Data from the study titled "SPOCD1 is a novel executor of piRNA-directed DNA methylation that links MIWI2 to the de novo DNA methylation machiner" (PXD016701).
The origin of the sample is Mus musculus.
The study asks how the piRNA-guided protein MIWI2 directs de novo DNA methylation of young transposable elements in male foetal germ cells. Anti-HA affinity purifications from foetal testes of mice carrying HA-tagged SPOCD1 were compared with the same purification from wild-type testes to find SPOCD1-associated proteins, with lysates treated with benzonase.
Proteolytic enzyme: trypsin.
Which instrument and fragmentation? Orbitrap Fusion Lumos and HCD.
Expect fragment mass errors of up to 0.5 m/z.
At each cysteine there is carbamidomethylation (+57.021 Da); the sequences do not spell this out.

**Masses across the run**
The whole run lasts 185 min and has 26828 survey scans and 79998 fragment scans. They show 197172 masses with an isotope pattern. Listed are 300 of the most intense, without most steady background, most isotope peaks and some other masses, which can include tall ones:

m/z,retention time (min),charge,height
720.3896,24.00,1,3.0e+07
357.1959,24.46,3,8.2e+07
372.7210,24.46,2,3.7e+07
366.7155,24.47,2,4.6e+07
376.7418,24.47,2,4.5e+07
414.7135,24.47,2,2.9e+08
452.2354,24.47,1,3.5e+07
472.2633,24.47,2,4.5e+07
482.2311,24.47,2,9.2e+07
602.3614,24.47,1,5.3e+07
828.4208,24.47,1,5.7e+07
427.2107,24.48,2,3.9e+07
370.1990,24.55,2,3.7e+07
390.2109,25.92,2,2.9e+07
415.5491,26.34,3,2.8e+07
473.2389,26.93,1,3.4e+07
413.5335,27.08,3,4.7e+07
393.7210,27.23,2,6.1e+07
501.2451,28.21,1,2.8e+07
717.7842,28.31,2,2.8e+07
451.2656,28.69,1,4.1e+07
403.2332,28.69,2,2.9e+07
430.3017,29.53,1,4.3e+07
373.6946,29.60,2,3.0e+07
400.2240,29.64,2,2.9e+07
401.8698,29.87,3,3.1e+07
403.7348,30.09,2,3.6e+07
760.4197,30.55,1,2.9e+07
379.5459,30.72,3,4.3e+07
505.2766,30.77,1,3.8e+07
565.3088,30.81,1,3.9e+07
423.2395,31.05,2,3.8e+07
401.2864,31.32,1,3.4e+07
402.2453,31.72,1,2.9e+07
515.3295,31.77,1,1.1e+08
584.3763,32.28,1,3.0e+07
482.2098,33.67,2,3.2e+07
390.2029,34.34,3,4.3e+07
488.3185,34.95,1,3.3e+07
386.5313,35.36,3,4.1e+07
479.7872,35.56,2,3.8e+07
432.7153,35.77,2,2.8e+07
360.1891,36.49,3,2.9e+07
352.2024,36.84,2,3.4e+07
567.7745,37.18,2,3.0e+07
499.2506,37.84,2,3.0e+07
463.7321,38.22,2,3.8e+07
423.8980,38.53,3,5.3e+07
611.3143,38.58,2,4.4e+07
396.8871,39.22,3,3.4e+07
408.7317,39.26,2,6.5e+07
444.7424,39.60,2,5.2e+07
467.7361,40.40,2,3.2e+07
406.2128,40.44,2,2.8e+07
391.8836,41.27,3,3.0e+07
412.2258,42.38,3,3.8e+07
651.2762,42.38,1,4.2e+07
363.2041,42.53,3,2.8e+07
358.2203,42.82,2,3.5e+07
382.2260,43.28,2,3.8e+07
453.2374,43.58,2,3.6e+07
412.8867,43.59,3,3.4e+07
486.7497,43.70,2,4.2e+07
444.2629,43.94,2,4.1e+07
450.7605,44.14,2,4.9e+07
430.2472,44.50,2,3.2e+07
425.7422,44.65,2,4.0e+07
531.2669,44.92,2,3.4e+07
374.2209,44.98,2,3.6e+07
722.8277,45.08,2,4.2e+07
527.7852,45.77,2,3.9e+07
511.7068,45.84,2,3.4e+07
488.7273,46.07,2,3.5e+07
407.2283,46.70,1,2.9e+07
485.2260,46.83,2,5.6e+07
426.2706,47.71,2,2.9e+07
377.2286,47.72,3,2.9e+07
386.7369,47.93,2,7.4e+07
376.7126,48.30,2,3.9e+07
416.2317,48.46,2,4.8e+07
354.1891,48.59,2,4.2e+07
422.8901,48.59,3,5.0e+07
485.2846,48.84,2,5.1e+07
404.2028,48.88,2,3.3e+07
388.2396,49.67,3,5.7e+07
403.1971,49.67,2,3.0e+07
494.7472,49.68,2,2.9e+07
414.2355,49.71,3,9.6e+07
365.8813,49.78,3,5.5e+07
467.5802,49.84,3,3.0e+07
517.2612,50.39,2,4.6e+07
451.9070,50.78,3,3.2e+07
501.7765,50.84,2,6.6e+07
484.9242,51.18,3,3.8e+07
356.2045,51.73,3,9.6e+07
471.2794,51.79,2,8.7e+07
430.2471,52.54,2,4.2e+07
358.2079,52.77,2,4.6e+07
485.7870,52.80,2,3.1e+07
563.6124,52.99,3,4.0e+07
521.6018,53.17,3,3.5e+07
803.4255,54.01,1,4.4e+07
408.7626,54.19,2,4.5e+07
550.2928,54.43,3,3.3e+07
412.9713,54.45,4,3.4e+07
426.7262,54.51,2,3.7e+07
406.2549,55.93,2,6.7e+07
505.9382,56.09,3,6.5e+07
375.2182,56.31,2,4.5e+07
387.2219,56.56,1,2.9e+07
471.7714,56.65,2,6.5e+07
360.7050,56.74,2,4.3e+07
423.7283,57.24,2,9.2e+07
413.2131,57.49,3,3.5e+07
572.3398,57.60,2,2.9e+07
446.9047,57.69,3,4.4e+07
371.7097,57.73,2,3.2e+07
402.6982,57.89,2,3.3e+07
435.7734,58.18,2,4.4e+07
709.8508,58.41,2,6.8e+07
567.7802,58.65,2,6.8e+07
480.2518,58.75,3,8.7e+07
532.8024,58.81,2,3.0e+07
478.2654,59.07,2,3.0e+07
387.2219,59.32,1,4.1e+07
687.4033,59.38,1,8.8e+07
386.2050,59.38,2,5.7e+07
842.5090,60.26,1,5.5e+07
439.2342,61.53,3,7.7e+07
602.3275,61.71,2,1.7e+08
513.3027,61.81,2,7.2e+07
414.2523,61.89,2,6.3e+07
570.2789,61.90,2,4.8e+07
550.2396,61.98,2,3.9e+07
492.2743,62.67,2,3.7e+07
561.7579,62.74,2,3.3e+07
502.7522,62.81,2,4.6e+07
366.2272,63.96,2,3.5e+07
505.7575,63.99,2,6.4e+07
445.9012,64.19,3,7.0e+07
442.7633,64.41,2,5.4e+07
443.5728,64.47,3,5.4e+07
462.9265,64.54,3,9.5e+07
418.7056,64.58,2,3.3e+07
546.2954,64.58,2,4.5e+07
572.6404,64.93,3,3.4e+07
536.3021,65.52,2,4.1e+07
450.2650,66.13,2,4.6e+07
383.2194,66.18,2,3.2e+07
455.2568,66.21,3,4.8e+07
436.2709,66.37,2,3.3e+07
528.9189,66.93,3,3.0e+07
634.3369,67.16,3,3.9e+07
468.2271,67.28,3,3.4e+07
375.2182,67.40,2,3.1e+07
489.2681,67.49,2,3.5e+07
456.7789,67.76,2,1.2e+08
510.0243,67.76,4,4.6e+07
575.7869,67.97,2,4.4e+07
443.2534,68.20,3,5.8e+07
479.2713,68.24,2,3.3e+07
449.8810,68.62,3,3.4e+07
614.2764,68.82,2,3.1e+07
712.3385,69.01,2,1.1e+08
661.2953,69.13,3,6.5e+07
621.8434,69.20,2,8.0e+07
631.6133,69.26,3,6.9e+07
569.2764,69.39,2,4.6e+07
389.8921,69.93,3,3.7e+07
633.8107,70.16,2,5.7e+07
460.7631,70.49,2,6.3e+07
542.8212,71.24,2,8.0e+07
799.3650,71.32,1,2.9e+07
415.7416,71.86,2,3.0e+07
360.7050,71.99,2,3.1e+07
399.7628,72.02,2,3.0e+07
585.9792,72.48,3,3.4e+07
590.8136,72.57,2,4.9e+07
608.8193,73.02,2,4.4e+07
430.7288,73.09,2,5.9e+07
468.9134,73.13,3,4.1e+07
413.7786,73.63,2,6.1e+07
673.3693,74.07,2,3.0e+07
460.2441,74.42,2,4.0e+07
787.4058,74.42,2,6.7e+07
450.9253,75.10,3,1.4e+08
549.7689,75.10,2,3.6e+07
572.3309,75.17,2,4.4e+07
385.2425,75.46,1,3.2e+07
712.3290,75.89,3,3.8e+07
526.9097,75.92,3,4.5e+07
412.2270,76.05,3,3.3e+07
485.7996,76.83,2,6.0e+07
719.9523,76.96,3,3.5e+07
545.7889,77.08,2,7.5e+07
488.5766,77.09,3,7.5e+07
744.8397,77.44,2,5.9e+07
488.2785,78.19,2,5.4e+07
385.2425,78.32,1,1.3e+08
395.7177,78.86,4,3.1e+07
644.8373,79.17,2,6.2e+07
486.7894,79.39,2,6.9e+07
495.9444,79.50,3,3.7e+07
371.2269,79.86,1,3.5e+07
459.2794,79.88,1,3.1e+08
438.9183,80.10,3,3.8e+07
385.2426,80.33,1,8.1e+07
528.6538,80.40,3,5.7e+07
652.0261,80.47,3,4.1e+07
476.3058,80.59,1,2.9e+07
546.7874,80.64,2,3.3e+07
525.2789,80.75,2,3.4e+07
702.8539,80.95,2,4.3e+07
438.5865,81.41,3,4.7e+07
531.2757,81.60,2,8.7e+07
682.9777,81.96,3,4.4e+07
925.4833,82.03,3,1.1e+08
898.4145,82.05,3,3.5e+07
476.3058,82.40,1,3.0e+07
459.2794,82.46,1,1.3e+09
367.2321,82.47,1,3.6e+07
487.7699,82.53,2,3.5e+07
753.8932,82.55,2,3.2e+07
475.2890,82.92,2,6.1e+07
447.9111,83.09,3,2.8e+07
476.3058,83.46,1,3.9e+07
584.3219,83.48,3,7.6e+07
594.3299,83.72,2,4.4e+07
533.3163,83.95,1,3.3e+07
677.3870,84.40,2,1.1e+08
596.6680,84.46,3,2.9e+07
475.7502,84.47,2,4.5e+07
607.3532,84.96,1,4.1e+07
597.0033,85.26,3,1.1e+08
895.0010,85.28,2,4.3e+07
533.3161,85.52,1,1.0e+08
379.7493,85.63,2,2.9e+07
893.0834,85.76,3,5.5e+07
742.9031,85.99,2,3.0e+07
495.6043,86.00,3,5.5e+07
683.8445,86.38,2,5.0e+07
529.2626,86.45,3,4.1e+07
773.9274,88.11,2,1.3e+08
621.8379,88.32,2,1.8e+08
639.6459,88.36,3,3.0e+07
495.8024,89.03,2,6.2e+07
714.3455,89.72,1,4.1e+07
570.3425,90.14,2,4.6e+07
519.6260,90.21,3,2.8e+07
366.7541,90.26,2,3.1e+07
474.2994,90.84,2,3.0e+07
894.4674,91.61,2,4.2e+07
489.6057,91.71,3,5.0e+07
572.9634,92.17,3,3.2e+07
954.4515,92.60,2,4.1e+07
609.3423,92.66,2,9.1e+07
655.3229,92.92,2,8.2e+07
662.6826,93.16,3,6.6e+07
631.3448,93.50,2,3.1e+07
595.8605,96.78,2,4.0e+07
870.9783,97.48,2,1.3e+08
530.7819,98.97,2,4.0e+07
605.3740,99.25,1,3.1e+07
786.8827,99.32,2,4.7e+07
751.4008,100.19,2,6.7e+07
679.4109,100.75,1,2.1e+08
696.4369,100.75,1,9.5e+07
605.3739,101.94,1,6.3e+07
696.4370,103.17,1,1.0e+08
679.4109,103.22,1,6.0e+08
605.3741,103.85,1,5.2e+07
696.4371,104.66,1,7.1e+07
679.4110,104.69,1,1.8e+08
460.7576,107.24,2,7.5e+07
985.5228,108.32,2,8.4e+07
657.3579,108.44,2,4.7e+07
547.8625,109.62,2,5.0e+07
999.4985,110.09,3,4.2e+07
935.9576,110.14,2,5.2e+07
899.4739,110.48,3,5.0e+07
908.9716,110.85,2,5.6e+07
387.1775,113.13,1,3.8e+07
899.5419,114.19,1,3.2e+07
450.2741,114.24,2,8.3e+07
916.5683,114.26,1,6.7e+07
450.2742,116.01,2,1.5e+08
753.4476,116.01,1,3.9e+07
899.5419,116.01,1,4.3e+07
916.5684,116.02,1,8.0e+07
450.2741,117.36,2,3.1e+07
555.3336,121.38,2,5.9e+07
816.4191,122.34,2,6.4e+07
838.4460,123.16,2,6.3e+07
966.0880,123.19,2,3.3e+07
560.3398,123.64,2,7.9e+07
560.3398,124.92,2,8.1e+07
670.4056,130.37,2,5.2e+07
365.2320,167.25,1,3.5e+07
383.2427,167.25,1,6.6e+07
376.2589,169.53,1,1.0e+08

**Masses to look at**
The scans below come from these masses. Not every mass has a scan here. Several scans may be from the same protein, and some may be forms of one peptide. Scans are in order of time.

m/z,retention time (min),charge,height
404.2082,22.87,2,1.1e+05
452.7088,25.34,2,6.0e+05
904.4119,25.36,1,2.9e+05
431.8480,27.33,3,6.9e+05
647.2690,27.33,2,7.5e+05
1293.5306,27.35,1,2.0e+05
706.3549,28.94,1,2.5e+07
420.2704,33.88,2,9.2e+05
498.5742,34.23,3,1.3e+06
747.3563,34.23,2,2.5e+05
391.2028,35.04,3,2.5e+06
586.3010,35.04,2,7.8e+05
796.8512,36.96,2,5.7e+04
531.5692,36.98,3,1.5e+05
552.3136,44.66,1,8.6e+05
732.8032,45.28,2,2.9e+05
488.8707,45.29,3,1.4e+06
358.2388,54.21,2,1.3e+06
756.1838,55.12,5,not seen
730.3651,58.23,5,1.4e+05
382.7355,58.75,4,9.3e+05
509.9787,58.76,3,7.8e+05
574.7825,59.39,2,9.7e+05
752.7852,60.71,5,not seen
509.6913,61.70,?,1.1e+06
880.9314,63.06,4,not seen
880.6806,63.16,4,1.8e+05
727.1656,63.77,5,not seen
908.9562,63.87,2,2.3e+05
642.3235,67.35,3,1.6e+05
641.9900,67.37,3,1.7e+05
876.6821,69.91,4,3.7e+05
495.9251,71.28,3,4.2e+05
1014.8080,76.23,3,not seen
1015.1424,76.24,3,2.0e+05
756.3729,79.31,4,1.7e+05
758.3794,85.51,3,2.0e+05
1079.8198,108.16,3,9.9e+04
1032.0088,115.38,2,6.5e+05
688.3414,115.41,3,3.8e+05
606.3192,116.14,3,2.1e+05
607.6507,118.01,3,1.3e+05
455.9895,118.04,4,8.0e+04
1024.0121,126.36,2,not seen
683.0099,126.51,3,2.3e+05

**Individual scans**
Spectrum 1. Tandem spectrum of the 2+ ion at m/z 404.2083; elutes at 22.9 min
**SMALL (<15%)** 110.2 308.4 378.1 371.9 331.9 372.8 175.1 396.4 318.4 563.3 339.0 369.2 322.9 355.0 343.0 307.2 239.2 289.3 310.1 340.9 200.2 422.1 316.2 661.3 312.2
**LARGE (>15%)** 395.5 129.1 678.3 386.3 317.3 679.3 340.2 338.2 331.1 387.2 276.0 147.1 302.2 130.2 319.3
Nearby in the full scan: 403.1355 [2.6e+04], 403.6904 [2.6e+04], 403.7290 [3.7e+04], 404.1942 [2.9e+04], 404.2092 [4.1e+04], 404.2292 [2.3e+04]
Candidate peptides:
1. VAHSHEK	0.98
From: Elongin-A (Eloa, Q8CB77)
Assignments: imm(H) = 110.2 | y1-H2O = 129.1 | y1 = 147.1 | b3 = 308.4 | y5++ = 319.3 | y6++ = 355.0 | parent-H2O++ = 395.5 | b6 = 661.3

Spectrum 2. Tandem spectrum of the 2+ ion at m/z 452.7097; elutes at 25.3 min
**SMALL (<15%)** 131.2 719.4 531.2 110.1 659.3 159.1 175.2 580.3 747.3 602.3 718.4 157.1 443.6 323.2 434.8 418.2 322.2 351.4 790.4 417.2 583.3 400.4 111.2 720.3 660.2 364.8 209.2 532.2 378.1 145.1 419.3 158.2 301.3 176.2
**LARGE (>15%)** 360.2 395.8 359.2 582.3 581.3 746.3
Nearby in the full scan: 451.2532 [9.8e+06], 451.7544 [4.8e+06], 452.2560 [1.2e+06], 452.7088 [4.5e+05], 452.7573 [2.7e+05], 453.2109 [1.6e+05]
Candidate peptides:
1. SASGAGDPSR	0.99
From: Zinc finger CCHC domain-containing protein 3 (Zcchc3, Q8BPK2)
Assignments: a2 = 131.2 | y1-H2O = 157.1 | b2 = 159.1 | y1 = 175.2 | y3 = 359.2 | y5 = 531.2 | y5 iso1 = 532.2 | y6 = 602.3 | y7 = 659.3 | y7 iso1 = 660.2 | y8 = 746.3 | y8 iso1 = 747.3

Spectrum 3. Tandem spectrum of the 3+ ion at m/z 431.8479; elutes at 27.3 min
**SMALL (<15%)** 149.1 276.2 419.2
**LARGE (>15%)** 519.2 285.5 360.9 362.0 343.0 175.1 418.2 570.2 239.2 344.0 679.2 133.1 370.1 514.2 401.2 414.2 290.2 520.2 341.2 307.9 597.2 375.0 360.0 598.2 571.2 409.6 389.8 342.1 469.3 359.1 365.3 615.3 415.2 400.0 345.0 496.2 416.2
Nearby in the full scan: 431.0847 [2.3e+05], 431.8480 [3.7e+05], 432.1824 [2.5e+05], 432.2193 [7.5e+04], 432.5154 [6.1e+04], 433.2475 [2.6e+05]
Candidate peptides:
1. THMSGTCTQDR	0.99
From: Zinc finger CCHC domain-containing protein 3 (Zcchc3, Q8BPK2)
Assignments: y1 = 175.1 | b2 = 239.2 | y2 = 290.2 | b3 = 370.1 | y3 = 418.2 | b5-H2O = 496.2 | b5 = 514.2 | y4 = 519.2 | y4 iso1 = 520.2 | b6-H2O or y10++ = 597.2 | b6 = 615.3 | y5 = 679.2

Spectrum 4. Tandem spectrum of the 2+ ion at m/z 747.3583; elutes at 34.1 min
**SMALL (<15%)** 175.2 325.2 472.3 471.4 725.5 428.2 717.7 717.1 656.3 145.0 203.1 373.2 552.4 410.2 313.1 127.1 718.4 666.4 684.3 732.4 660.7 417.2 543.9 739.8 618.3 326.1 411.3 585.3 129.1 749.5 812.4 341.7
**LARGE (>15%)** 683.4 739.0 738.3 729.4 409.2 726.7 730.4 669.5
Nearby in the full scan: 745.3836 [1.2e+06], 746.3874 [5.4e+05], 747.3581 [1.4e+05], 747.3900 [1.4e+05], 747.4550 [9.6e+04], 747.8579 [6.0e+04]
Candidate peptides:
1. RRDPTGEASDAYR	0.98
From: Zinc finger CCHC domain-containing protein 3 (Zcchc3, Q8BPK2)
Assignments: a1 = 129.1 | y1 = 175.2 | b2 = 313.1 | y6++ = 341.7 | y3 = 409.2 | b3 = 428.2 | b6-NH3 = 666.4 | y12++ = 669.5 | b6 = 683.4 | b6 iso1 = 684.3 | parent-H2O++ = 738.3 | b7 = 812.4

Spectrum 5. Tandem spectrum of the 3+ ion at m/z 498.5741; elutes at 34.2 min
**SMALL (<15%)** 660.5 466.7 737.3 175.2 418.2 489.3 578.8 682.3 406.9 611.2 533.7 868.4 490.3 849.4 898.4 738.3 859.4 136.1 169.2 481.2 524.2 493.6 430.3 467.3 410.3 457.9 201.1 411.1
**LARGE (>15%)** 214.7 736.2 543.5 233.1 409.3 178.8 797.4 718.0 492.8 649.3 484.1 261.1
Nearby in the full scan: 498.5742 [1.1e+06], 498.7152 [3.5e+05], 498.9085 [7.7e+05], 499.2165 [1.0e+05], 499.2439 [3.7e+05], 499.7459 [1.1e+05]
Candidate peptides:
1. RRDPTGEASDAYR	0.99
From: Zinc finger CCHC domain-containing protein 3 (Zcchc3, Q8BPK2)
Assignments: imm(Y) = 136.1 | y1 = 175.2 | b3++ = 214.7 | b7++ = 406.9 | y3 = 409.3 | parent-H2O+++ = 492.8 | y4 = 524.2 | y10++ = 533.7 | b10++ = 543.5 | b11++ = 578.8 | y5 = 611.2 | b12++ or y12-H2O++ = 660.5 | y6 = 682.3 | y8 = 868.4

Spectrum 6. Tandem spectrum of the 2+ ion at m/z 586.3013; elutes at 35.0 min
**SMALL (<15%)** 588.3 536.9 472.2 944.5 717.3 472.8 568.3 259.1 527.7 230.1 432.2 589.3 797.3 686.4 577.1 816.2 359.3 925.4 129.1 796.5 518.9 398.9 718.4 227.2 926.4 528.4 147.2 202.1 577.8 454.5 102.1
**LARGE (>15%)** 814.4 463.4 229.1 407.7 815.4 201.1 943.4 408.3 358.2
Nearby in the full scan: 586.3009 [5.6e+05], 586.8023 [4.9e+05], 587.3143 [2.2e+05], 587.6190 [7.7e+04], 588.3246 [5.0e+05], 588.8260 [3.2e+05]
Candidate peptides:
1. VEEPEGVREK	0.99
From: Zinc finger CCHC domain-containing protein 3 (Zcchc3, Q8BPK2)
Assignments: y1-H2O = 129.1 | y1 = 147.2 | a2 = 201.1 | b2 = 229.1 | y2-NH3 = 259.1 | b3 = 358.2 | y7++ = 407.7 | y3 = 432.2 | y8-H2O++ = 463.4 | y8++ = 472.2 | y9-H2O++ = 527.7 | y9++ = 536.9 | y5 = 588.3 | y5 iso1 = 589.3 | y6 = 717.3 | y6 iso1 = 718.4 | y7-H2O = 796.5 | y7-NH3 = 797.3 | y7 = 814.4 | y7 iso1 = 815.4 | y8-H2O = 925.4 | y8 = 943.4 | y8 iso1 = 944.5

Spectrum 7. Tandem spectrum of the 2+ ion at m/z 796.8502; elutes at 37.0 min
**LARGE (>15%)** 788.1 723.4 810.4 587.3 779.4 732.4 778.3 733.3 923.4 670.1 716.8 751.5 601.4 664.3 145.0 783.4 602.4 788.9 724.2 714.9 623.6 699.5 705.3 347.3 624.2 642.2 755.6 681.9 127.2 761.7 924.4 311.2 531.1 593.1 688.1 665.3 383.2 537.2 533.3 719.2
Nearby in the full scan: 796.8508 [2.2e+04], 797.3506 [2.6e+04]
Candidate peptides:
1. CGEEGHLSPYCRK	0.99
From: Zinc finger CCHC domain-containing protein 3 (Zcchc3, Q8BPK2)
Assignments: b3 = 347.3 | y8++ = 531.1 | b5 = 533.3 | y10++ = 624.2 | a6 = 642.2 | b6 = 670.1 | y5-H2O = 705.3 | y12++ = 716.8 | y5 = 723.4 | y5 iso1 = 724.2 | b7 = 783.4 | parent-H2O++ = 788.1 | y6 = 810.4 | y7 = 923.4 | y7 iso1 = 924.4

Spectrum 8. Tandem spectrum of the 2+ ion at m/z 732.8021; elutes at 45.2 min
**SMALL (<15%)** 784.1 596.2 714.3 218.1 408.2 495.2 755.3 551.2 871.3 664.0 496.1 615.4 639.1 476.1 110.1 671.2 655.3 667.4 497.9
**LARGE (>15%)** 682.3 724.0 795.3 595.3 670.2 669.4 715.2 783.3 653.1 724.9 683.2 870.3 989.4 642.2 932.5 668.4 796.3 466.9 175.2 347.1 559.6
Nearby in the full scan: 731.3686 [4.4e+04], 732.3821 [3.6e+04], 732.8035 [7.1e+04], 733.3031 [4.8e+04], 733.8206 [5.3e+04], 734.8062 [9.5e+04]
Relative to scan 7, this peptide measures about 128.10 Da lighter. Recurring here: that scan's b3, b6 and b7. Moved by the same mass, divided by the ion's charge: scan 7's y5 to 595.3 (y4 here), y6 to 682.3 (y5 here), y7 to 795.3 (y6 here), y8++ to 466.9 (y7++ here), y12++ to 653.1 (y11++ here).
Candidate peptides:
1. CGEEGHLSPYCR	0.99
From: Zinc finger CCHC domain-containing protein 3 (Zcchc3, Q8BPK2)
Assignments: imm(H) = 110.1 | y1 = 175.2 | b2 = 218.1 | b3 = 347.1 | y7++ = 466.9 | b4 = 476.1 | y8++ = 495.2 | y4 = 595.3 | y4 iso1 = 596.2 | a6 = 642.2 | y11++ = 653.1 | b6 = 670.2 | b6 iso1 = 671.2 | y5 = 682.3 | y5 iso1 = 683.2 | parent-H2O++ = 724.0 | a7 = 755.3 | b7 = 783.3 | b7 iso1 = 784.1 | y6 = 795.3 | y6 iso1 = 796.3 | b8 = 870.3 | b8 iso1 = 871.3 | y7 = 932.5 | y8 = 989.4

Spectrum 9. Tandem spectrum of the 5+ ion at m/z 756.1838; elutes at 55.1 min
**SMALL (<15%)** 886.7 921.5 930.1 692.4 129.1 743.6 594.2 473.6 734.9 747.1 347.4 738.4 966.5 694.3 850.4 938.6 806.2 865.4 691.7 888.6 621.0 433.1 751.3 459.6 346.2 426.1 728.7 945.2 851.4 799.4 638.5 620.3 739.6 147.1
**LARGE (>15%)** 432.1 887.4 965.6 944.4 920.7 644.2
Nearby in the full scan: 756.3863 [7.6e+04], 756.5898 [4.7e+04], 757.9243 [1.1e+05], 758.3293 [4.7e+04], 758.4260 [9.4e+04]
Candidate peptides:
1. KKAEVTAAM[+15.9949]ATPARPGTTEDATERPLQDEPPAAGPGK selected as M+1	0.75
2. KKAEVTAAMATPARP[+15.9949]GTTEDATERPLQDEPPAAGPGK selected as M+1	0.10
These differ only in where the modification sits.
From: Zinc finger CCHC domain-containing protein 3 (Zcchc3, Q8BPK2)
Assignments (top candidate): y1-H2O or b2++ = 129.1 | y1 = 147.1 | b9++ = 473.6 | b13++ = 644.2 | y8 = 694.3 | b8 = 799.4 | y27+++ = 920.7 | y10 = 938.6 | y28+++ = 944.4

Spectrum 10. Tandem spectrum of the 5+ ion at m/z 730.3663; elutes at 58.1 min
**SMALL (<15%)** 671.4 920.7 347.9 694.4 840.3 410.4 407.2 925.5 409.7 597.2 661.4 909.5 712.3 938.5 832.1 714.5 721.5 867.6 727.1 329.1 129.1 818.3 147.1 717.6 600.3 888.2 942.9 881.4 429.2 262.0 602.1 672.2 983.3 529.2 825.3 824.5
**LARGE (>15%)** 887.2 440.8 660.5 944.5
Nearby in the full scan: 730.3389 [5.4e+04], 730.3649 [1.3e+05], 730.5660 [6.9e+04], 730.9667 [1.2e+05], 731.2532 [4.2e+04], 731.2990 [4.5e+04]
Candidate peptides:
1. KAEVTAAM[+15.9949]ATPARPGTTEDATERPLQDEPPAAGPGK	0.90
From: Zinc finger CCHC domain-containing protein 3 (Zcchc3, Q8BPK2)
Assignments: y1-H2O = 129.1 | y1 = 147.1 | b3 = 329.1 | y8++ = 347.9 | b8++ = 409.7 | y5 = 429.2 | b5 = 529.2 | y7 = 597.2 | b6 = 600.3 | b7 = 671.4 | b7 iso1 = 672.2 | y8 = 694.4 | y16++ = 832.1 | y17++ = 867.6 | y26+++ = 887.2 | y27+++ = 920.7 | y10 = 938.5 | y28+++ = 944.5

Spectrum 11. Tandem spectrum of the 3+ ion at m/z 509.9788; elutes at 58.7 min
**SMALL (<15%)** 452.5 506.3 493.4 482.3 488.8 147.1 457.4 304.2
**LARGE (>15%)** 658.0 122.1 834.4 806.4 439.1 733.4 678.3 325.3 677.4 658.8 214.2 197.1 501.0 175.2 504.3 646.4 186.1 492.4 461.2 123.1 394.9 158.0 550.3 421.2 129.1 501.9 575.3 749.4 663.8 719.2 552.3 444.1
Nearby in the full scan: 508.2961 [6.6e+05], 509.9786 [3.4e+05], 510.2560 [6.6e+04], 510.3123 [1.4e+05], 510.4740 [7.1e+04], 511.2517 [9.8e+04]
Candidate peptides:
1. GRPQLPLPARPVAR	0.90
From: Zinc finger CCHC domain-containing protein 3 (Zcchc3, Q8BPK2)
Assignments: y1-NH3 = 158.0 | y1 = 175.2 | a2 = 186.1 | b2-NH3 = 197.1 | b2 = 214.2 | b6++ = 325.3 | b4-H2O or b8-H2O++ = 421.2 | b4 or y12+++ = 439.1 | y9++ = 488.8 | parent-H2O+++ = 504.3 | b5 = 552.3 | y12++ = 658.0 | b13++ = 677.4

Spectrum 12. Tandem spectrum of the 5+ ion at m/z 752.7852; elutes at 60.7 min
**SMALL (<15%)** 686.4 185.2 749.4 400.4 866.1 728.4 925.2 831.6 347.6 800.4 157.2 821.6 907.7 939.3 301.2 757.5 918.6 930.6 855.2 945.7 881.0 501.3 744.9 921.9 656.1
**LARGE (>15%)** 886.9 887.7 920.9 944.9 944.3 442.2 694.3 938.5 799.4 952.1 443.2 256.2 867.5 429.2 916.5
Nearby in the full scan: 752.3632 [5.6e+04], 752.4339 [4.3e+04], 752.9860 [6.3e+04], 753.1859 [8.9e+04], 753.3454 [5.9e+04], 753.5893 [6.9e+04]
Compared with scan 10, the neutral mass is about 112.09 Da heavier. Shared peaks include scan 10's y5, y8, y8++, y10, y17++, y26+++, y27+++ and y28+++.
Candidate peptides:
1. KKAEVTAAMATPARPGTTEDATERPLQDEPPAAGPGK	0.90
From: Zinc finger CCHC domain-containing protein 3 (Zcchc3, Q8BPK2)
Assignments: y3 = 301.2 | y8++ = 347.6 | b8++ = 400.4 | y5 = 429.2 | b10++ = 501.3 | y8 = 694.3 | b7 = 728.4 | parent-H2O^5 = 749.4 | b8 = 799.4 | b8 iso1 = 800.4 | y17++ = 867.5 | y26+++ = 886.9 | y27+++ = 920.9 | y18++ = 925.2 | b9 = 930.6 | y10 = 938.5 | y28+++ = 944.3

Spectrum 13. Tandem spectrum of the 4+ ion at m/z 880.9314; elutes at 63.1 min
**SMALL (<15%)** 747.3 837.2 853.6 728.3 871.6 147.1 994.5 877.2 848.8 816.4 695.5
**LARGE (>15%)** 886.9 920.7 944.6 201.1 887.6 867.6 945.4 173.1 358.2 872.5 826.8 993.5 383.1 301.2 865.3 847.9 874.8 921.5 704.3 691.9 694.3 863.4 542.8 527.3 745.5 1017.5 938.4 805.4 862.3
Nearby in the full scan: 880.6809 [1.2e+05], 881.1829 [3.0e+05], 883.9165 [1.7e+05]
Candidate peptides:
1. AEVTAAM[+15.9949]ATPARPGTTEDATERPLQDEPPAAGPGK selected as M+1	0.75
2. AEVTAAMATPARP[+15.9949]GTTEDATERPLQDEPPAAGPGK selected as M+1	0.15
These differ only in where the modification sits.
From: Zinc finger CCHC domain-containing protein 3 (Zcchc3, Q8BPK2)
Assignments (top candidate): y1 = 147.1 | a2 = 173.1 | b2 = 201.1 | y3 = 301.2 | y4 = 358.2 | b4-H2O = 383.1 | y8 = 694.3 | y9-H2O = 805.4 | b9 = 862.3 | y17++ = 867.6 | y26+++ = 886.9 | y27+++ or b19-H2O++ = 920.7 | y10-NH3 = 921.5 | y10 = 938.4 | y28+++ = 944.6 | y29+++ = 993.5

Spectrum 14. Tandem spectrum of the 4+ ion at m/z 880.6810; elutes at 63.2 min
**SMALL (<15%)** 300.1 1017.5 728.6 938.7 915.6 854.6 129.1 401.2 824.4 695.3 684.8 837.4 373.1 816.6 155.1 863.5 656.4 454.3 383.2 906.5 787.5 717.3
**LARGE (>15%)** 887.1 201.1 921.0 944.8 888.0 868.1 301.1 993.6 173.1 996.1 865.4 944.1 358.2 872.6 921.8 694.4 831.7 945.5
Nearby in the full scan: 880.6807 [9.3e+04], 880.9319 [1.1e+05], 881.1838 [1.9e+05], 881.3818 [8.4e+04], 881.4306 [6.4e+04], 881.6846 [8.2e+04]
Relative to scan 10, the neutral mass is about 128.10 Da lighter. Recurring here: that scan's y8, y26+++ and y28+++. Moved by the same mass: scan 10's b3 to 201.1 (b2 here), b5 to 401.2 (b4 here), y5 to 301.1 (y3 here).
Candidate peptides:
1. AEVTAAM[+15.9949]ATPARPGTTEDATERPLQDEPPAAGPGK	0.90
From: Zinc finger CCHC domain-containing protein 3 (Zcchc3, Q8BPK2)
Assignments: y1-H2O = 129.1 | a2 = 173.1 | b2 = 201.1 | b3 = 300.1 | y3 = 301.1 | y4 = 358.2 | b4-H2O = 383.2 | b4 = 401.2 | b5-H2O = 454.3 | y8 = 694.4 | y25+++ = 854.6 | y26+++ = 887.1 | y28+++ = 944.1

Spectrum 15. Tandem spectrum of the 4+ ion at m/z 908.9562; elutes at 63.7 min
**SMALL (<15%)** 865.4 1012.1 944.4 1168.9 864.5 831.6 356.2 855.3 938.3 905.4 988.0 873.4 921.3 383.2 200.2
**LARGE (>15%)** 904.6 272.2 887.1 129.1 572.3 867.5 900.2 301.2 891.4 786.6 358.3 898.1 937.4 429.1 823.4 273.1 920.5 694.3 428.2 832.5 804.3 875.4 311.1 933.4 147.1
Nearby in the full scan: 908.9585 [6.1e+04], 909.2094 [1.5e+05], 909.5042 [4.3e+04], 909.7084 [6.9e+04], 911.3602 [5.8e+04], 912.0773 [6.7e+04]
Candidate peptides:
1. KAEVTAAMATPARPGTTEDATERPLQDEPPAAGPGK selected as M+1	0.99
From: Zinc finger CCHC domain-containing protein 3 (Zcchc3, Q8BPK2)
Assignments: y1-H2O = 129.1 | y1 = 147.1 | b2 = 200.2 | y3 = 301.2 | b3-H2O = 311.1 | y4 = 358.3 | b4 = 428.2 | y5 = 429.1 | b12++ or a6 = 572.3 | y8 = 694.3 | y9 = 823.4 | b9-H2O = 855.3 | y17++ = 867.5 | b9 = 873.4 | y26+++ = 887.1 | y27+++ or y10-H2O = 920.5 | b27+++ = 937.4 | y28+++ = 944.4 | y29+++ = 988.0

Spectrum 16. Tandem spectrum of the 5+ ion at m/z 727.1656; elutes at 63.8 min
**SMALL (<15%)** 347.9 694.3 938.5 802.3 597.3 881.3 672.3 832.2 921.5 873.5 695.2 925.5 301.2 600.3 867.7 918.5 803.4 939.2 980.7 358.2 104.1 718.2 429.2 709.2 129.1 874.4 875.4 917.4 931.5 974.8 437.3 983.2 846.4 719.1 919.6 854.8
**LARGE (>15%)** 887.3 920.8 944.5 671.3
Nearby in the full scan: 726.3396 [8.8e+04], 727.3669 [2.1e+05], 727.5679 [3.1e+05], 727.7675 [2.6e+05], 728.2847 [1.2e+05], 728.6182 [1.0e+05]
Compared with scan 10, this peptide measures about 16.00 Da lighter. The peaks in common include scan 10's b7, y5, y7, y8, y8++, y10, y27+++ and y28+++.
Candidate peptides:
1. KAEVTAAMATPARPGTTEDATERPLQDEPPAAGPGK	0.90
From: Zinc finger CCHC domain-containing protein 3 (Zcchc3, Q8BPK2)
Assignments: imm(M) = 104.1 | y1-H2O = 129.1 | y8++ = 347.9 | y4 = 358.2 | y5 = 429.2 | b9++ = 437.3 | y7 = 597.3 | b6 = 600.3 | b7 = 671.3 | b7 iso1 = 672.3 | y8 = 694.3 | y8 iso1 = 695.2 | b8 = 802.3 | b8 iso1 = 803.4 | b9 = 873.5 | b9 iso1 = 874.4 | y27+++ = 920.8 | y10 = 938.5 | y28+++ = 944.5

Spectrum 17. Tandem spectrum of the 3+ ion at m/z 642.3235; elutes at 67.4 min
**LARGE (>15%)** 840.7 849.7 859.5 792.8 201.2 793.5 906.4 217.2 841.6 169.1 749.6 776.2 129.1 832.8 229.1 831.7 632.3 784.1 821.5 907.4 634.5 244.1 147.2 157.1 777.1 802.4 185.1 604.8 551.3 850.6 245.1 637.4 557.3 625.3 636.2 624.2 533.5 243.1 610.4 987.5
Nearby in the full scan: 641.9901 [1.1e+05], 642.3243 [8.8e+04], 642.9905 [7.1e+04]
Candidate peptides:
1. LMEVCKEKDFSPEALK selected as M+1	0.80
From: Eukaryotic translation initiation factor 3 subunit H (Eif3h, Q91WK2), if the peptide is right
Assignments: y1-H2O = 129.1 | y1 = 147.2 | a2 = 217.2 | y2-NH3 = 243.1 | y5 = 557.3 | parent-H2O+++ = 636.2 | y11-H2O++ = 637.4 | y13++ = 776.2 | b14++ = 832.8 | y14++ = 840.7 | y8 or y15++ = 906.4

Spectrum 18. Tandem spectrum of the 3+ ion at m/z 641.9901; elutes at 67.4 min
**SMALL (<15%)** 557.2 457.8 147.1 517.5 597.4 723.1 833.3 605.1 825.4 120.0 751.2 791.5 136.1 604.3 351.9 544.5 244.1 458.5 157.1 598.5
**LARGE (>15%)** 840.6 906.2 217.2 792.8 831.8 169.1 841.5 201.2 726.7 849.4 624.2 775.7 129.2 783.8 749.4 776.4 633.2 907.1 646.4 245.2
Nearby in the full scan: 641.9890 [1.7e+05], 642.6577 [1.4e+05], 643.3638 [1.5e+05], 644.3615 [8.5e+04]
Candidate peptides:
1. LMEVCKEKDFSPEALK	0.99
From: Eukaryotic translation initiation factor 3 subunit H (Eif3h, Q91WK2)
Assignments: imm(F) = 120.0 | y1 = 147.1 | a2 = 217.2 | b2 = 245.2 | y9++ or y13+++ = 517.5 | y5 = 557.2 | b5 = 633.2 | y11++ = 646.4 | y12++ = 726.7 | y13++ = 775.7 | y7 = 791.5 | b14++ = 833.3 | y14++ = 840.6 | y15++ = 906.2

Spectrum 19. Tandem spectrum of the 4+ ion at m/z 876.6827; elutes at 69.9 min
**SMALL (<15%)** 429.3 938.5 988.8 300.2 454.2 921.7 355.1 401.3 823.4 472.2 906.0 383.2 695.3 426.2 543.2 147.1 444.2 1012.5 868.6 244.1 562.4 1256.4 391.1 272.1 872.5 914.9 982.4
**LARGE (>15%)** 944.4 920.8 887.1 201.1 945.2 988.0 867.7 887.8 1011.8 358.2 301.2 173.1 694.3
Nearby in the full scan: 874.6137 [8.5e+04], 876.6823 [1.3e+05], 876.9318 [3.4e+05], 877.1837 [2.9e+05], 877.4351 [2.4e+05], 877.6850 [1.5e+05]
Compared with scan 14, this peptide measures about 15.99 Da lighter. Shared peaks include scan 14's b2, b3, b4, y3, y4, y8, y26+++ and y28+++.
Candidate peptides:
1. AEVTAAMATPARPGTTEDATERPLQDEPPAAGPGK	0.99
From: Zinc finger CCHC domain-containing protein 3 (Zcchc3, Q8BPK2)
Assignments: y1 = 147.1 | a2 = 173.1 | b2 = 201.1 | a3 = 272.1 | b3 = 300.2 | y3 = 301.2 | y4 = 358.2 | b4-H2O = 383.2 | b4 = 401.3 | y5 = 429.3 | a5 = 444.2 | b5-H2O = 454.2 | b5 = 472.2 | b6 = 543.2 | y8 = 694.3 | y8 iso1 = 695.3 | y9 = 823.4 | y17++ = 867.7 | parent-H2O++++ = 872.5 | y26+++ = 887.1 | y27+++ = 920.8 | y10 = 938.5 | y28+++ = 944.4 | y29+++ = 988.0 | y30+++ = 1011.8

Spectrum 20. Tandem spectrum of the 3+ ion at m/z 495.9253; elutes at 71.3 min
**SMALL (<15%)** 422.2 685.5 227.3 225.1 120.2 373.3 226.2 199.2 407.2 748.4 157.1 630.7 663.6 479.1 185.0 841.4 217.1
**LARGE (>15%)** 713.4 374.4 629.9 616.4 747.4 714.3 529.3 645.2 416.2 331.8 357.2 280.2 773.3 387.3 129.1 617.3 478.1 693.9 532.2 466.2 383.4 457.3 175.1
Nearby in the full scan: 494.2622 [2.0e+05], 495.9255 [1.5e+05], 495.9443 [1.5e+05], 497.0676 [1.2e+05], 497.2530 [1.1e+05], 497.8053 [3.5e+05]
Candidate peptides:
1. CFSHLQPSLLQR	0.99
From: PHD finger protein 13 (Phf13, Q8K2W6)
Assignments: imm(F) = 120.2 | y1-H2O = 157.1 | y1 = 175.1 | a2 = 280.2 | y6++ = 357.2 | b6++ = 387.3 | y3 = 416.2 | y8++ = 478.1 | y4 = 529.3 | b4 = 532.2 | y5 = 616.4 | b5 = 645.2 | y11++ = 663.6 | y6 = 713.4 | y6 iso1 = 714.3 | b6 = 773.3 | y7 = 841.4

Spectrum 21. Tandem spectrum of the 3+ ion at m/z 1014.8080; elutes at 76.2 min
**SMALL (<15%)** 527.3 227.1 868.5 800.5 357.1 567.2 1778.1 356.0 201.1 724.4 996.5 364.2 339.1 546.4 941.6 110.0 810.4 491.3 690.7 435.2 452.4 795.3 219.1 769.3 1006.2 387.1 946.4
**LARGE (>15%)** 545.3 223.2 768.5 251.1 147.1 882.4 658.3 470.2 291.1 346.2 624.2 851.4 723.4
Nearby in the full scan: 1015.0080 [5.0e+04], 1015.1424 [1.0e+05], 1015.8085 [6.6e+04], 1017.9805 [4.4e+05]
Candidate peptides:
1. THADAQVQTEAPEEPAAM[+15.9949]APVSQYDTLR	0.90
From: Cytoplasmic dynein 2 intermediate chain 2 (Dync2i2, Q5U4F6)
Assignments: imm(H) = 110.0 | y8++ = 491.3 | b6 = 624.2 | b7 = 723.4 | y14++ = 768.5 | y6 = 795.3 | b8 = 851.4 | y7 = 882.4 | y17++ = 946.4

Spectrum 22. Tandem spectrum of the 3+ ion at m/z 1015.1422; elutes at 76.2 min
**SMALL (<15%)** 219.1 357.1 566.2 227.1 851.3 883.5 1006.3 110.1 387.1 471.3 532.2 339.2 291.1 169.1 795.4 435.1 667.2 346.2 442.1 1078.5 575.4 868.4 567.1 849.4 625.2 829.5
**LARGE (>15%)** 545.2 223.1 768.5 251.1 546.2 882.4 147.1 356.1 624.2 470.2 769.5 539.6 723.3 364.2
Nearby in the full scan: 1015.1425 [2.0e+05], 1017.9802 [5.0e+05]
Candidate peptides:
1. THADAQVQTEAPEEPAAM[+15.9949]APVSQYDTLR selected as M+1	0.90
From: Cytoplasmic dynein 2 intermediate chain 2 (Dync2i2, Q5U4F6)
Assignments: imm(H) = 110.1 | y9++ = 539.6 | y10++ = 575.4 | b6 = 624.2 | b6 iso1 = 625.2 | y5 = 667.2 | b7 = 723.3 | y14++ = 768.5 | y6 = 795.4 | b16-H2O++ = 829.5 | b8 = 851.3 | y7 = 882.4 | y7 iso1 = 883.5 | y9 = 1078.5

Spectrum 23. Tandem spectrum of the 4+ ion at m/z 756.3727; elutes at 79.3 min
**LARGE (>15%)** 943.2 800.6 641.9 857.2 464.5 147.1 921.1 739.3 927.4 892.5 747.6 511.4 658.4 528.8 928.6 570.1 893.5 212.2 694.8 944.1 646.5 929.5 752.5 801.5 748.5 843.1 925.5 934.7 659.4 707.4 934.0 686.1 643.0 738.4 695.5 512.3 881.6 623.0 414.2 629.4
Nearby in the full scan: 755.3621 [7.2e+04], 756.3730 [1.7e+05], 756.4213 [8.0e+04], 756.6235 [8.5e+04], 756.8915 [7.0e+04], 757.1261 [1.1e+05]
Candidate peptides:
1. RRDETGSGASGGLGSPGGLATPNPGDFPPAAR	0.90
From: Zinc finger CCHC domain-containing protein 3 (Zcchc3, Q8BPK2)
Assignments: y4 = 414.2 | y9++ = 464.5 | y5 = 511.4 | y5 iso1 = 512.3 | y11++ = 570.1 | b13++ = 623.0 | b21+++ = 629.4 | y6 or b5 = 658.4 | b15++ = 694.8 | b18++ = 800.6 | b19++ = 857.2 | b20++ = 892.5 | y9 = 927.4 | y9 iso1 = 928.6 | b21-H2O++ = 934.0 | b21++ = 943.2

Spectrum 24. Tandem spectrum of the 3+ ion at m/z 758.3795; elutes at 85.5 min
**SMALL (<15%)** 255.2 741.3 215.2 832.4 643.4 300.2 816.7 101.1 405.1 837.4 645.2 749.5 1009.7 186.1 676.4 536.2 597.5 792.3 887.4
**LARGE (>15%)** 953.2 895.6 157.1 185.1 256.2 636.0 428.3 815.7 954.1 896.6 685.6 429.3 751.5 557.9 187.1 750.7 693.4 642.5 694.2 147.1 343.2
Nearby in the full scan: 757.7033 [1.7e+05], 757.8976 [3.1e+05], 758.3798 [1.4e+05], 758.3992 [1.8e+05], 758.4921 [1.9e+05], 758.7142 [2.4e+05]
Candidate peptides:
1. ALALDCEMVGVGPKGEESIAAR	0.99
From: RNA exonuclease 4 (Rexo4, Q6PAQ4)
Assignments: a2 or y1-H2O = 157.1 | b2 = 185.1 | b3 = 256.2 | y3-NH3 = 300.2 | y11++ = 557.9 | y17+++ = 597.5 | y13++ or y18+++ = 636.0 | y14-H2O++ = 676.4 | y14++ = 685.6 | y15++ = 750.7 | y16++ = 815.7 | y8 = 832.4 | y17++ = 895.6 | y18++ = 953.2 | y19++ = 1009.7

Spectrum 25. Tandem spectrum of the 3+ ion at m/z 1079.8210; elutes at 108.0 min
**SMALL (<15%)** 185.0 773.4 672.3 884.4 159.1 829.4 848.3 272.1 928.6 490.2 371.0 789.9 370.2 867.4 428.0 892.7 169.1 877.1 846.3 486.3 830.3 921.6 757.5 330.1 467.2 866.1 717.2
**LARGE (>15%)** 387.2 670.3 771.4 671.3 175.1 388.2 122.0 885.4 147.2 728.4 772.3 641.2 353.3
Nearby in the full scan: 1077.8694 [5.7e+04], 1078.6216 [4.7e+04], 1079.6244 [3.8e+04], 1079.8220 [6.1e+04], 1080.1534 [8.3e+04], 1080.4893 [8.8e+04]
Candidate peptides:
1. SSPSPANSTAGTIDSDGWDTGFSDITPSVPDR	0.90
From: PHD finger protein 13 (Phf13, Q8K2W6)
Assignments: imm(W) = 159.1 | y1 or b2 = 175.1 | b3 = 272.1 | y3 = 387.2 | y3 iso1 = 388.2 | y4 = 486.3 | b7 = 641.2 | y6 = 670.3 | b8 = 728.4 | y7 = 771.4 | y7 iso1 = 772.3 | b9 = 829.4 | y8-NH3 = 867.4 | y8 = 884.4

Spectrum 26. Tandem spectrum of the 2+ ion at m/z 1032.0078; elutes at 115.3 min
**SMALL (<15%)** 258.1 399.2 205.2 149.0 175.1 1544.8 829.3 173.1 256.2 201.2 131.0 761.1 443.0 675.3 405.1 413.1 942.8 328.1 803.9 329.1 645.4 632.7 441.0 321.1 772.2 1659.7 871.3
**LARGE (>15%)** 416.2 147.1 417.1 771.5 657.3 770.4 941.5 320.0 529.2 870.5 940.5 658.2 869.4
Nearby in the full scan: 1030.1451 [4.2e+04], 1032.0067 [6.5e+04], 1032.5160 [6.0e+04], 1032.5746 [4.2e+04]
Candidate peptides:
1. SIGM[+15.9949]DPDDIYAVIQIPGSR	0.99
From: Zinc finger CCHC domain-containing protein 3 (Zcchc3, Q8BPK2)
Assignments: a2 = 173.1 | y1 = 175.1 | b2 = 201.2 | b3 = 258.1 | y4-NH3 = 399.2 | b4 = 405.1 | y4 = 416.2 | y5 = 529.2 | y6 = 657.3 | y6 iso1 = 658.2 | y7 = 770.4 | y14++ = 772.2 | b8-H2O = 829.3 | y8 = 869.4 | y9 = 940.5

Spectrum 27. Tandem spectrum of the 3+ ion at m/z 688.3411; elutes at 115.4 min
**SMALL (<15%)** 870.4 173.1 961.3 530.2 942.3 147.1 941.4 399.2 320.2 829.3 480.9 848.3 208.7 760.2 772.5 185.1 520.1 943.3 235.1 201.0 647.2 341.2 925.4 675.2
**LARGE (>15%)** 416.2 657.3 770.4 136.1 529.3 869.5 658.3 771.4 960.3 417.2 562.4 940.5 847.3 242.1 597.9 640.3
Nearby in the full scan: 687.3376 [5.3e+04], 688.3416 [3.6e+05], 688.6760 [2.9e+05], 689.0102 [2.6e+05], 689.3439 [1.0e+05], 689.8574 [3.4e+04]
The same neutral mass as scan 26, in a different charge state and at about the same time. The peaks in common include that scan's b2, y4, y5, y6, y7, y8 and y9.
Candidate peptides:
1. SIGM[+15.9949]DPDDIYAVIQIPGSR	0.99
From: Zinc finger CCHC domain-containing protein 3 (Zcchc3, Q8BPK2)
Assignments: imm(Y) = 136.1 | a2 = 173.1 | b2 = 201.0 | y4++ = 208.7 | y4-NH3 = 399.2 | y4 = 416.2 | y4 iso1 = 417.2 | b9++ = 480.9 | b5 = 520.1 | y5 = 529.3 | y5 iso1 = 530.2 | b10++ = 562.4 | b11++ = 597.9 | y6-NH3 = 640.3 | b12++ = 647.2 | y6 = 657.3 | y6 iso1 = 658.3 | y7 = 770.4 | y7 iso1 = 771.4 | b8-H2O = 829.3 | b8 = 847.3 | b8 iso1 = 848.3 | y8 = 869.5 | y8 iso1 = 870.4 | y9 = 940.5 | y9 iso1 = 941.4 | b9-H2O = 942.3 | b9-H2O iso1 = 943.3 | b9 = 960.3 | b9 iso1 = 961.3

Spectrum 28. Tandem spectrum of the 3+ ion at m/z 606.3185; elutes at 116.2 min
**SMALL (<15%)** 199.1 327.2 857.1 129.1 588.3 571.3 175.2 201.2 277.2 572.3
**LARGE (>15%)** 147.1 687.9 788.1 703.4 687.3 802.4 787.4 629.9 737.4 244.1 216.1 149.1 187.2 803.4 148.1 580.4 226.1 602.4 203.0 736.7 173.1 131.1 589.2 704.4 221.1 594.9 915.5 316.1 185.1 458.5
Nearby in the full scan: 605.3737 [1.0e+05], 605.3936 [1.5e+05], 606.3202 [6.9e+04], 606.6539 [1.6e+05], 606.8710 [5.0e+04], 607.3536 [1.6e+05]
Candidate peptides:
1. NETVDVEDIVTWLKR	0.99
From: Zinc finger CCHC domain-containing protein 3 (Zcchc3, Q8BPK2)
Assignments: y1 = 175.2 | a2 = 216.1 | b2-H2O = 226.1 | b2 = 244.1 | b3-H2O = 327.2 | y7++ = 458.5 | y9-H2O++ = 571.3 | y9++ = 580.4 | y4 = 602.4 | y10++ = 629.9 | y11++ = 687.3 | y5 = 703.4 | y5 iso1 = 704.4 | y12++ = 736.7 | y13++ or b7 = 787.4 | y6 = 802.4 | y6 iso1 = 803.4 | y7 = 915.5

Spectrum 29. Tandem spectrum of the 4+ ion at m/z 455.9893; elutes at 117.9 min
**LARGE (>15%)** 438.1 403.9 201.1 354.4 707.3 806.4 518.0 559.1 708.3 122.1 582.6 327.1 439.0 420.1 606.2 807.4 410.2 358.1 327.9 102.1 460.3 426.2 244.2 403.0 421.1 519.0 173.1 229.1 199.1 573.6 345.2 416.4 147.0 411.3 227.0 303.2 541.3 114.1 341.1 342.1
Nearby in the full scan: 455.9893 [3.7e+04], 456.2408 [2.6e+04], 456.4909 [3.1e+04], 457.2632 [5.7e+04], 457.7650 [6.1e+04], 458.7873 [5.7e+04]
Against scan 28, this peptide measures about 3.99 Da heavier. Shifted by that mass, divided by the ion's charge: scan 28's y4 to 606.2, y5 to 707.3, y6 to 806.4, y7++ to 460.3, y9++ to 582.6.
Candidate peptides:
1. NETVDVEDIVTW[+3.9949]LKR	0.85
From: Zinc finger CCHC domain-containing protein 3 (Zcchc3, Q8BPK2)
Assignments: b3++ = 173.1 | b2-NH3 = 227.0 | y2 = 303.2 | b4-H2O = 426.2 | y7++ = 460.3 | y8++ = 518.0 | b5 = 559.1 | y9++ = 582.6 | y4 = 606.2 | y5 = 707.3 | y5 iso1 = 708.3 | y6 = 806.4 | y6 iso1 = 807.4

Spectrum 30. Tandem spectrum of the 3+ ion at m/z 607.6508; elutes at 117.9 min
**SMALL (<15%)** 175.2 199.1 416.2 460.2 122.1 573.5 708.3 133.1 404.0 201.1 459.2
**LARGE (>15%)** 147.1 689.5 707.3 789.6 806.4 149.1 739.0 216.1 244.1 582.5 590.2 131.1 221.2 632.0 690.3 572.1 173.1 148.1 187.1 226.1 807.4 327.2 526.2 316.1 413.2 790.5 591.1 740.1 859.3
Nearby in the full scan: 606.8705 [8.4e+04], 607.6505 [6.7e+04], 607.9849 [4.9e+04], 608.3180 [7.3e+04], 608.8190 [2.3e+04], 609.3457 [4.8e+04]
Same neutral mass as scan 29, at another charge and at about the same time. Recurring here: scan 29's y5, y6 and y9++.
Candidate peptides:
1. NETVDVEDIVTW[+3.9949]LKR	0.85
From: Zinc finger CCHC domain-containing protein 3 (Zcchc3, Q8BPK2)
Assignments: y1 = 175.2 | a2 = 216.1 | b2-H2O = 226.1 | b2 = 244.1 | b3-H2O = 327.2 | y6++ = 404.0 | y3 = 416.2 | y7++ or y11+++ = 460.2 | y9-H2O++ = 573.5 | y9++ = 582.5 | y10++ = 632.0 | y11++ = 689.5 | y5 = 707.3 | y5 iso1 = 708.3 | y12++ = 739.0 | y13++ = 789.6 | y6 = 806.4 | y6 iso1 = 807.4

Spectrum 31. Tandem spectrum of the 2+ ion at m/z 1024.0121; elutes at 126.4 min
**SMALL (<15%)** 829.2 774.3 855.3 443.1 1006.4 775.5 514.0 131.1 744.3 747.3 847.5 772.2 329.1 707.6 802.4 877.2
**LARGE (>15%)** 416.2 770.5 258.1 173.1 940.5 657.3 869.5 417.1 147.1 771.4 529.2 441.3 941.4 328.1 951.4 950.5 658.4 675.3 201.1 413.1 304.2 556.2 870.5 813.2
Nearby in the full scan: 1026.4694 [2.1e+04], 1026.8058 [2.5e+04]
Against scan 26, this peptide measures about 15.99 Da lighter. The peaks in common include that scan's b2, b3, y4, y5, y6, y7, y8 and y9.
Candidate peptides:
1. SIGMDPDDIYAVIQIPGSR	0.99
From: Zinc finger CCHC domain-containing protein 3 (Zcchc3, Q8BPK2)
Assignments: a2 = 173.1 | b2 = 201.1 | b3 = 258.1 | y4 = 416.2 | y4 iso1 = 417.1 | y5 = 529.2 | y6 = 657.3 | y6 iso1 = 658.4 | y7 = 770.5 | y7 iso1 = 771.4 | b8-H2O = 813.2 | y8 = 869.5 | y8 iso1 = 870.5 | y9 = 940.5 | y9 iso1 = 941.4

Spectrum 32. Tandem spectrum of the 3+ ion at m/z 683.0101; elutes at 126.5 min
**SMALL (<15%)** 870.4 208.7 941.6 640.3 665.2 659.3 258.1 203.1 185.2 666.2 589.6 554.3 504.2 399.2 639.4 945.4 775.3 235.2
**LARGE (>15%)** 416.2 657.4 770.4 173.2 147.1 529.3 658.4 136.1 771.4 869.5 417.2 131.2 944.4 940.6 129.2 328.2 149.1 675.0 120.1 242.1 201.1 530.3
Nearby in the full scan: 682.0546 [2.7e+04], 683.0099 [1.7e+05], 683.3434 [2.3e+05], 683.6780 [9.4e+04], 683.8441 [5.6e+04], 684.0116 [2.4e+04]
Same neutral mass as scan 31, at another charge and at about the same time. Recurring here: scan 31's b2, b3, y4, y5, y6, y7, y8 and y9.
Candidate peptides:
1. SIGMDPDDIYAVIQIPGSR	0.99
From: Zinc finger CCHC domain-containing protein 3 (Zcchc3, Q8BPK2)
Assignments: imm(Y) = 136.1 | a2 = 173.2 | b2 = 201.1 | y4++ = 208.7 | b3 = 258.1 | y4 = 416.2 | y4 iso1 = 417.2 | b5 = 504.2 | y5 = 529.3 | y5 iso1 = 530.3 | b10++ = 554.3 | b11++ = 589.6 | b12++ or y6-H2O = 639.4 | y6-NH3 = 640.3 | y6 = 657.4 | y6 iso1 = 658.4 | y7 = 770.4 | y7 iso1 = 771.4 | y8 = 869.5 | y8 iso1 = 870.4 | y9 = 940.6 | y9 iso1 = 941.6 | b9 = 944.4 | b9 iso1 = 945.4

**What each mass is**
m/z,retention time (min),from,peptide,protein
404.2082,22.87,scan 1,VAHSHEK,Eloa
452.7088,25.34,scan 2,SASGAGDPSR,Zcchc3
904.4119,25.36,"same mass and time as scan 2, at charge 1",SASGAGDPSR,Zcchc3
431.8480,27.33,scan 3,THMSGTCTQDR,Zcchc3
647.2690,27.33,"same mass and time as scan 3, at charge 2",THMSGTCTQDR,Zcchc3
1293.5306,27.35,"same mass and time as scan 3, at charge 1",THMSGTCTQDR,Zcchc3
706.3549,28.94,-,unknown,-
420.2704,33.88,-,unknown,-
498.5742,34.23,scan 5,RRDPTGEASDAYR,Zcchc3
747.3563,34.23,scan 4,RRDPTGEASDAYR,Zcchc3
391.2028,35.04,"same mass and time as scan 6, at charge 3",VEEPEGVREK,Zcchc3
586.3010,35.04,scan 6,VEEPEGVREK,Zcchc3
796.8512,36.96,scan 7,CGEEGHLSPYCRK,Zcchc3
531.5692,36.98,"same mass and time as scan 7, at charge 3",CGEEGHLSPYCRK,Zcchc3
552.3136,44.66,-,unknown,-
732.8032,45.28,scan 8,CGEEGHLSPYCR,Zcchc3
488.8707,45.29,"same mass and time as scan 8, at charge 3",CGEEGHLSPYCR,Zcchc3
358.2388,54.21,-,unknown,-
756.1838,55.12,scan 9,KKAEVTAAM[+15.9949]ATPARPGTTEDATERPLQDEPPAAGPGK selected as M+1 (site uncertain),Zcchc3
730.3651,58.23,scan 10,KAEVTAAM[+15.9949]ATPARPGTTEDATERPLQDEPPAAGPGK,Zcchc3
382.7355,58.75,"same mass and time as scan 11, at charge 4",GRPQLPLPARPVAR,Zcchc3
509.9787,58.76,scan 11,GRPQLPLPARPVAR,Zcchc3
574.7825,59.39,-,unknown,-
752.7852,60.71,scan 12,KKAEVTAAMATPARPGTTEDATERPLQDEPPAAGPGK,Zcchc3
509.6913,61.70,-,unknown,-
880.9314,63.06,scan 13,AEVTAAM[+15.9949]ATPARPGTTEDATERPLQDEPPAAGPGK selected as M+1 (site uncertain),Zcchc3
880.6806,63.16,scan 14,AEVTAAM[+15.9949]ATPARPGTTEDATERPLQDEPPAAGPGK,Zcchc3
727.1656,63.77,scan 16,KAEVTAAMATPARPGTTEDATERPLQDEPPAAGPGK,Zcchc3
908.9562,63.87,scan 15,KAEVTAAMATPARPGTTEDATERPLQDEPPAAGPGK selected as M+1,Zcchc3
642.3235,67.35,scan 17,LMEVCKEKDFSPEALK selected as M+1 (uncertain),"Eif3h, if the peptide is right"
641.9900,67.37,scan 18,LMEVCKEKDFSPEALK,Eif3h
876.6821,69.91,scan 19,AEVTAAMATPARPGTTEDATERPLQDEPPAAGPGK,Zcchc3
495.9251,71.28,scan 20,CFSHLQPSLLQR,Phf13
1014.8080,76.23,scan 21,THADAQVQTEAPEEPAAM[+15.9949]APVSQYDTLR,Dync2i2
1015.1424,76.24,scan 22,THADAQVQTEAPEEPAAM[+15.9949]APVSQYDTLR selected as M+1,Dync2i2
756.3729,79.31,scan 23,RRDETGSGASGGLGSPGGLATPNPGDFPPAAR,Zcchc3
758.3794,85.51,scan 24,ALALDCEMVGVGPKGEESIAAR,Rexo4
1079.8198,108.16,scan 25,SSPSPANSTAGTIDSDGWDTGFSDITPSVPDR,Phf13
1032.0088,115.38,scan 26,SIGM[+15.9949]DPDDIYAVIQIPGSR,Zcchc3
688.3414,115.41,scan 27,SIGM[+15.9949]DPDDIYAVIQIPGSR,Zcchc3
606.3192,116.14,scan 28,NETVDVEDIVTWLKR,Zcchc3
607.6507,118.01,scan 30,NETVDVEDIVTW[+3.9949]LKR,Zcchc3
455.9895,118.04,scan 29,NETVDVEDIVTW[+3.9949]LKR,Zcchc3
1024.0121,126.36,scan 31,SIGMDPDDIYAVIQIPGSR,Zcchc3
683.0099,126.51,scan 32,SIGMDPDDIYAVIQIPGSR,Zcchc3

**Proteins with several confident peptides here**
- Scans 2, 3, 4, 5, 6, 7, 8, 9, 10, 11, 12, 13, 14, 15, 16, 19, 23, 26, 27, 28, 29, 30, 31 and 32: 13 peptides of Zinc finger CCHC domain-containing protein 3 (Zcchc3, Q8BPK2). These scans cover residues 14-37, 59-90, 97-109, 112-121, 123-159, 189-207, 258-272, 339-349 and 353-365 of its 400 residues.
- Scans 20 and 25: 2 peptides of PHD finger protein 13 (Phf13, Q8K2W6). These scans cover residues 53-96 of its 296 residues.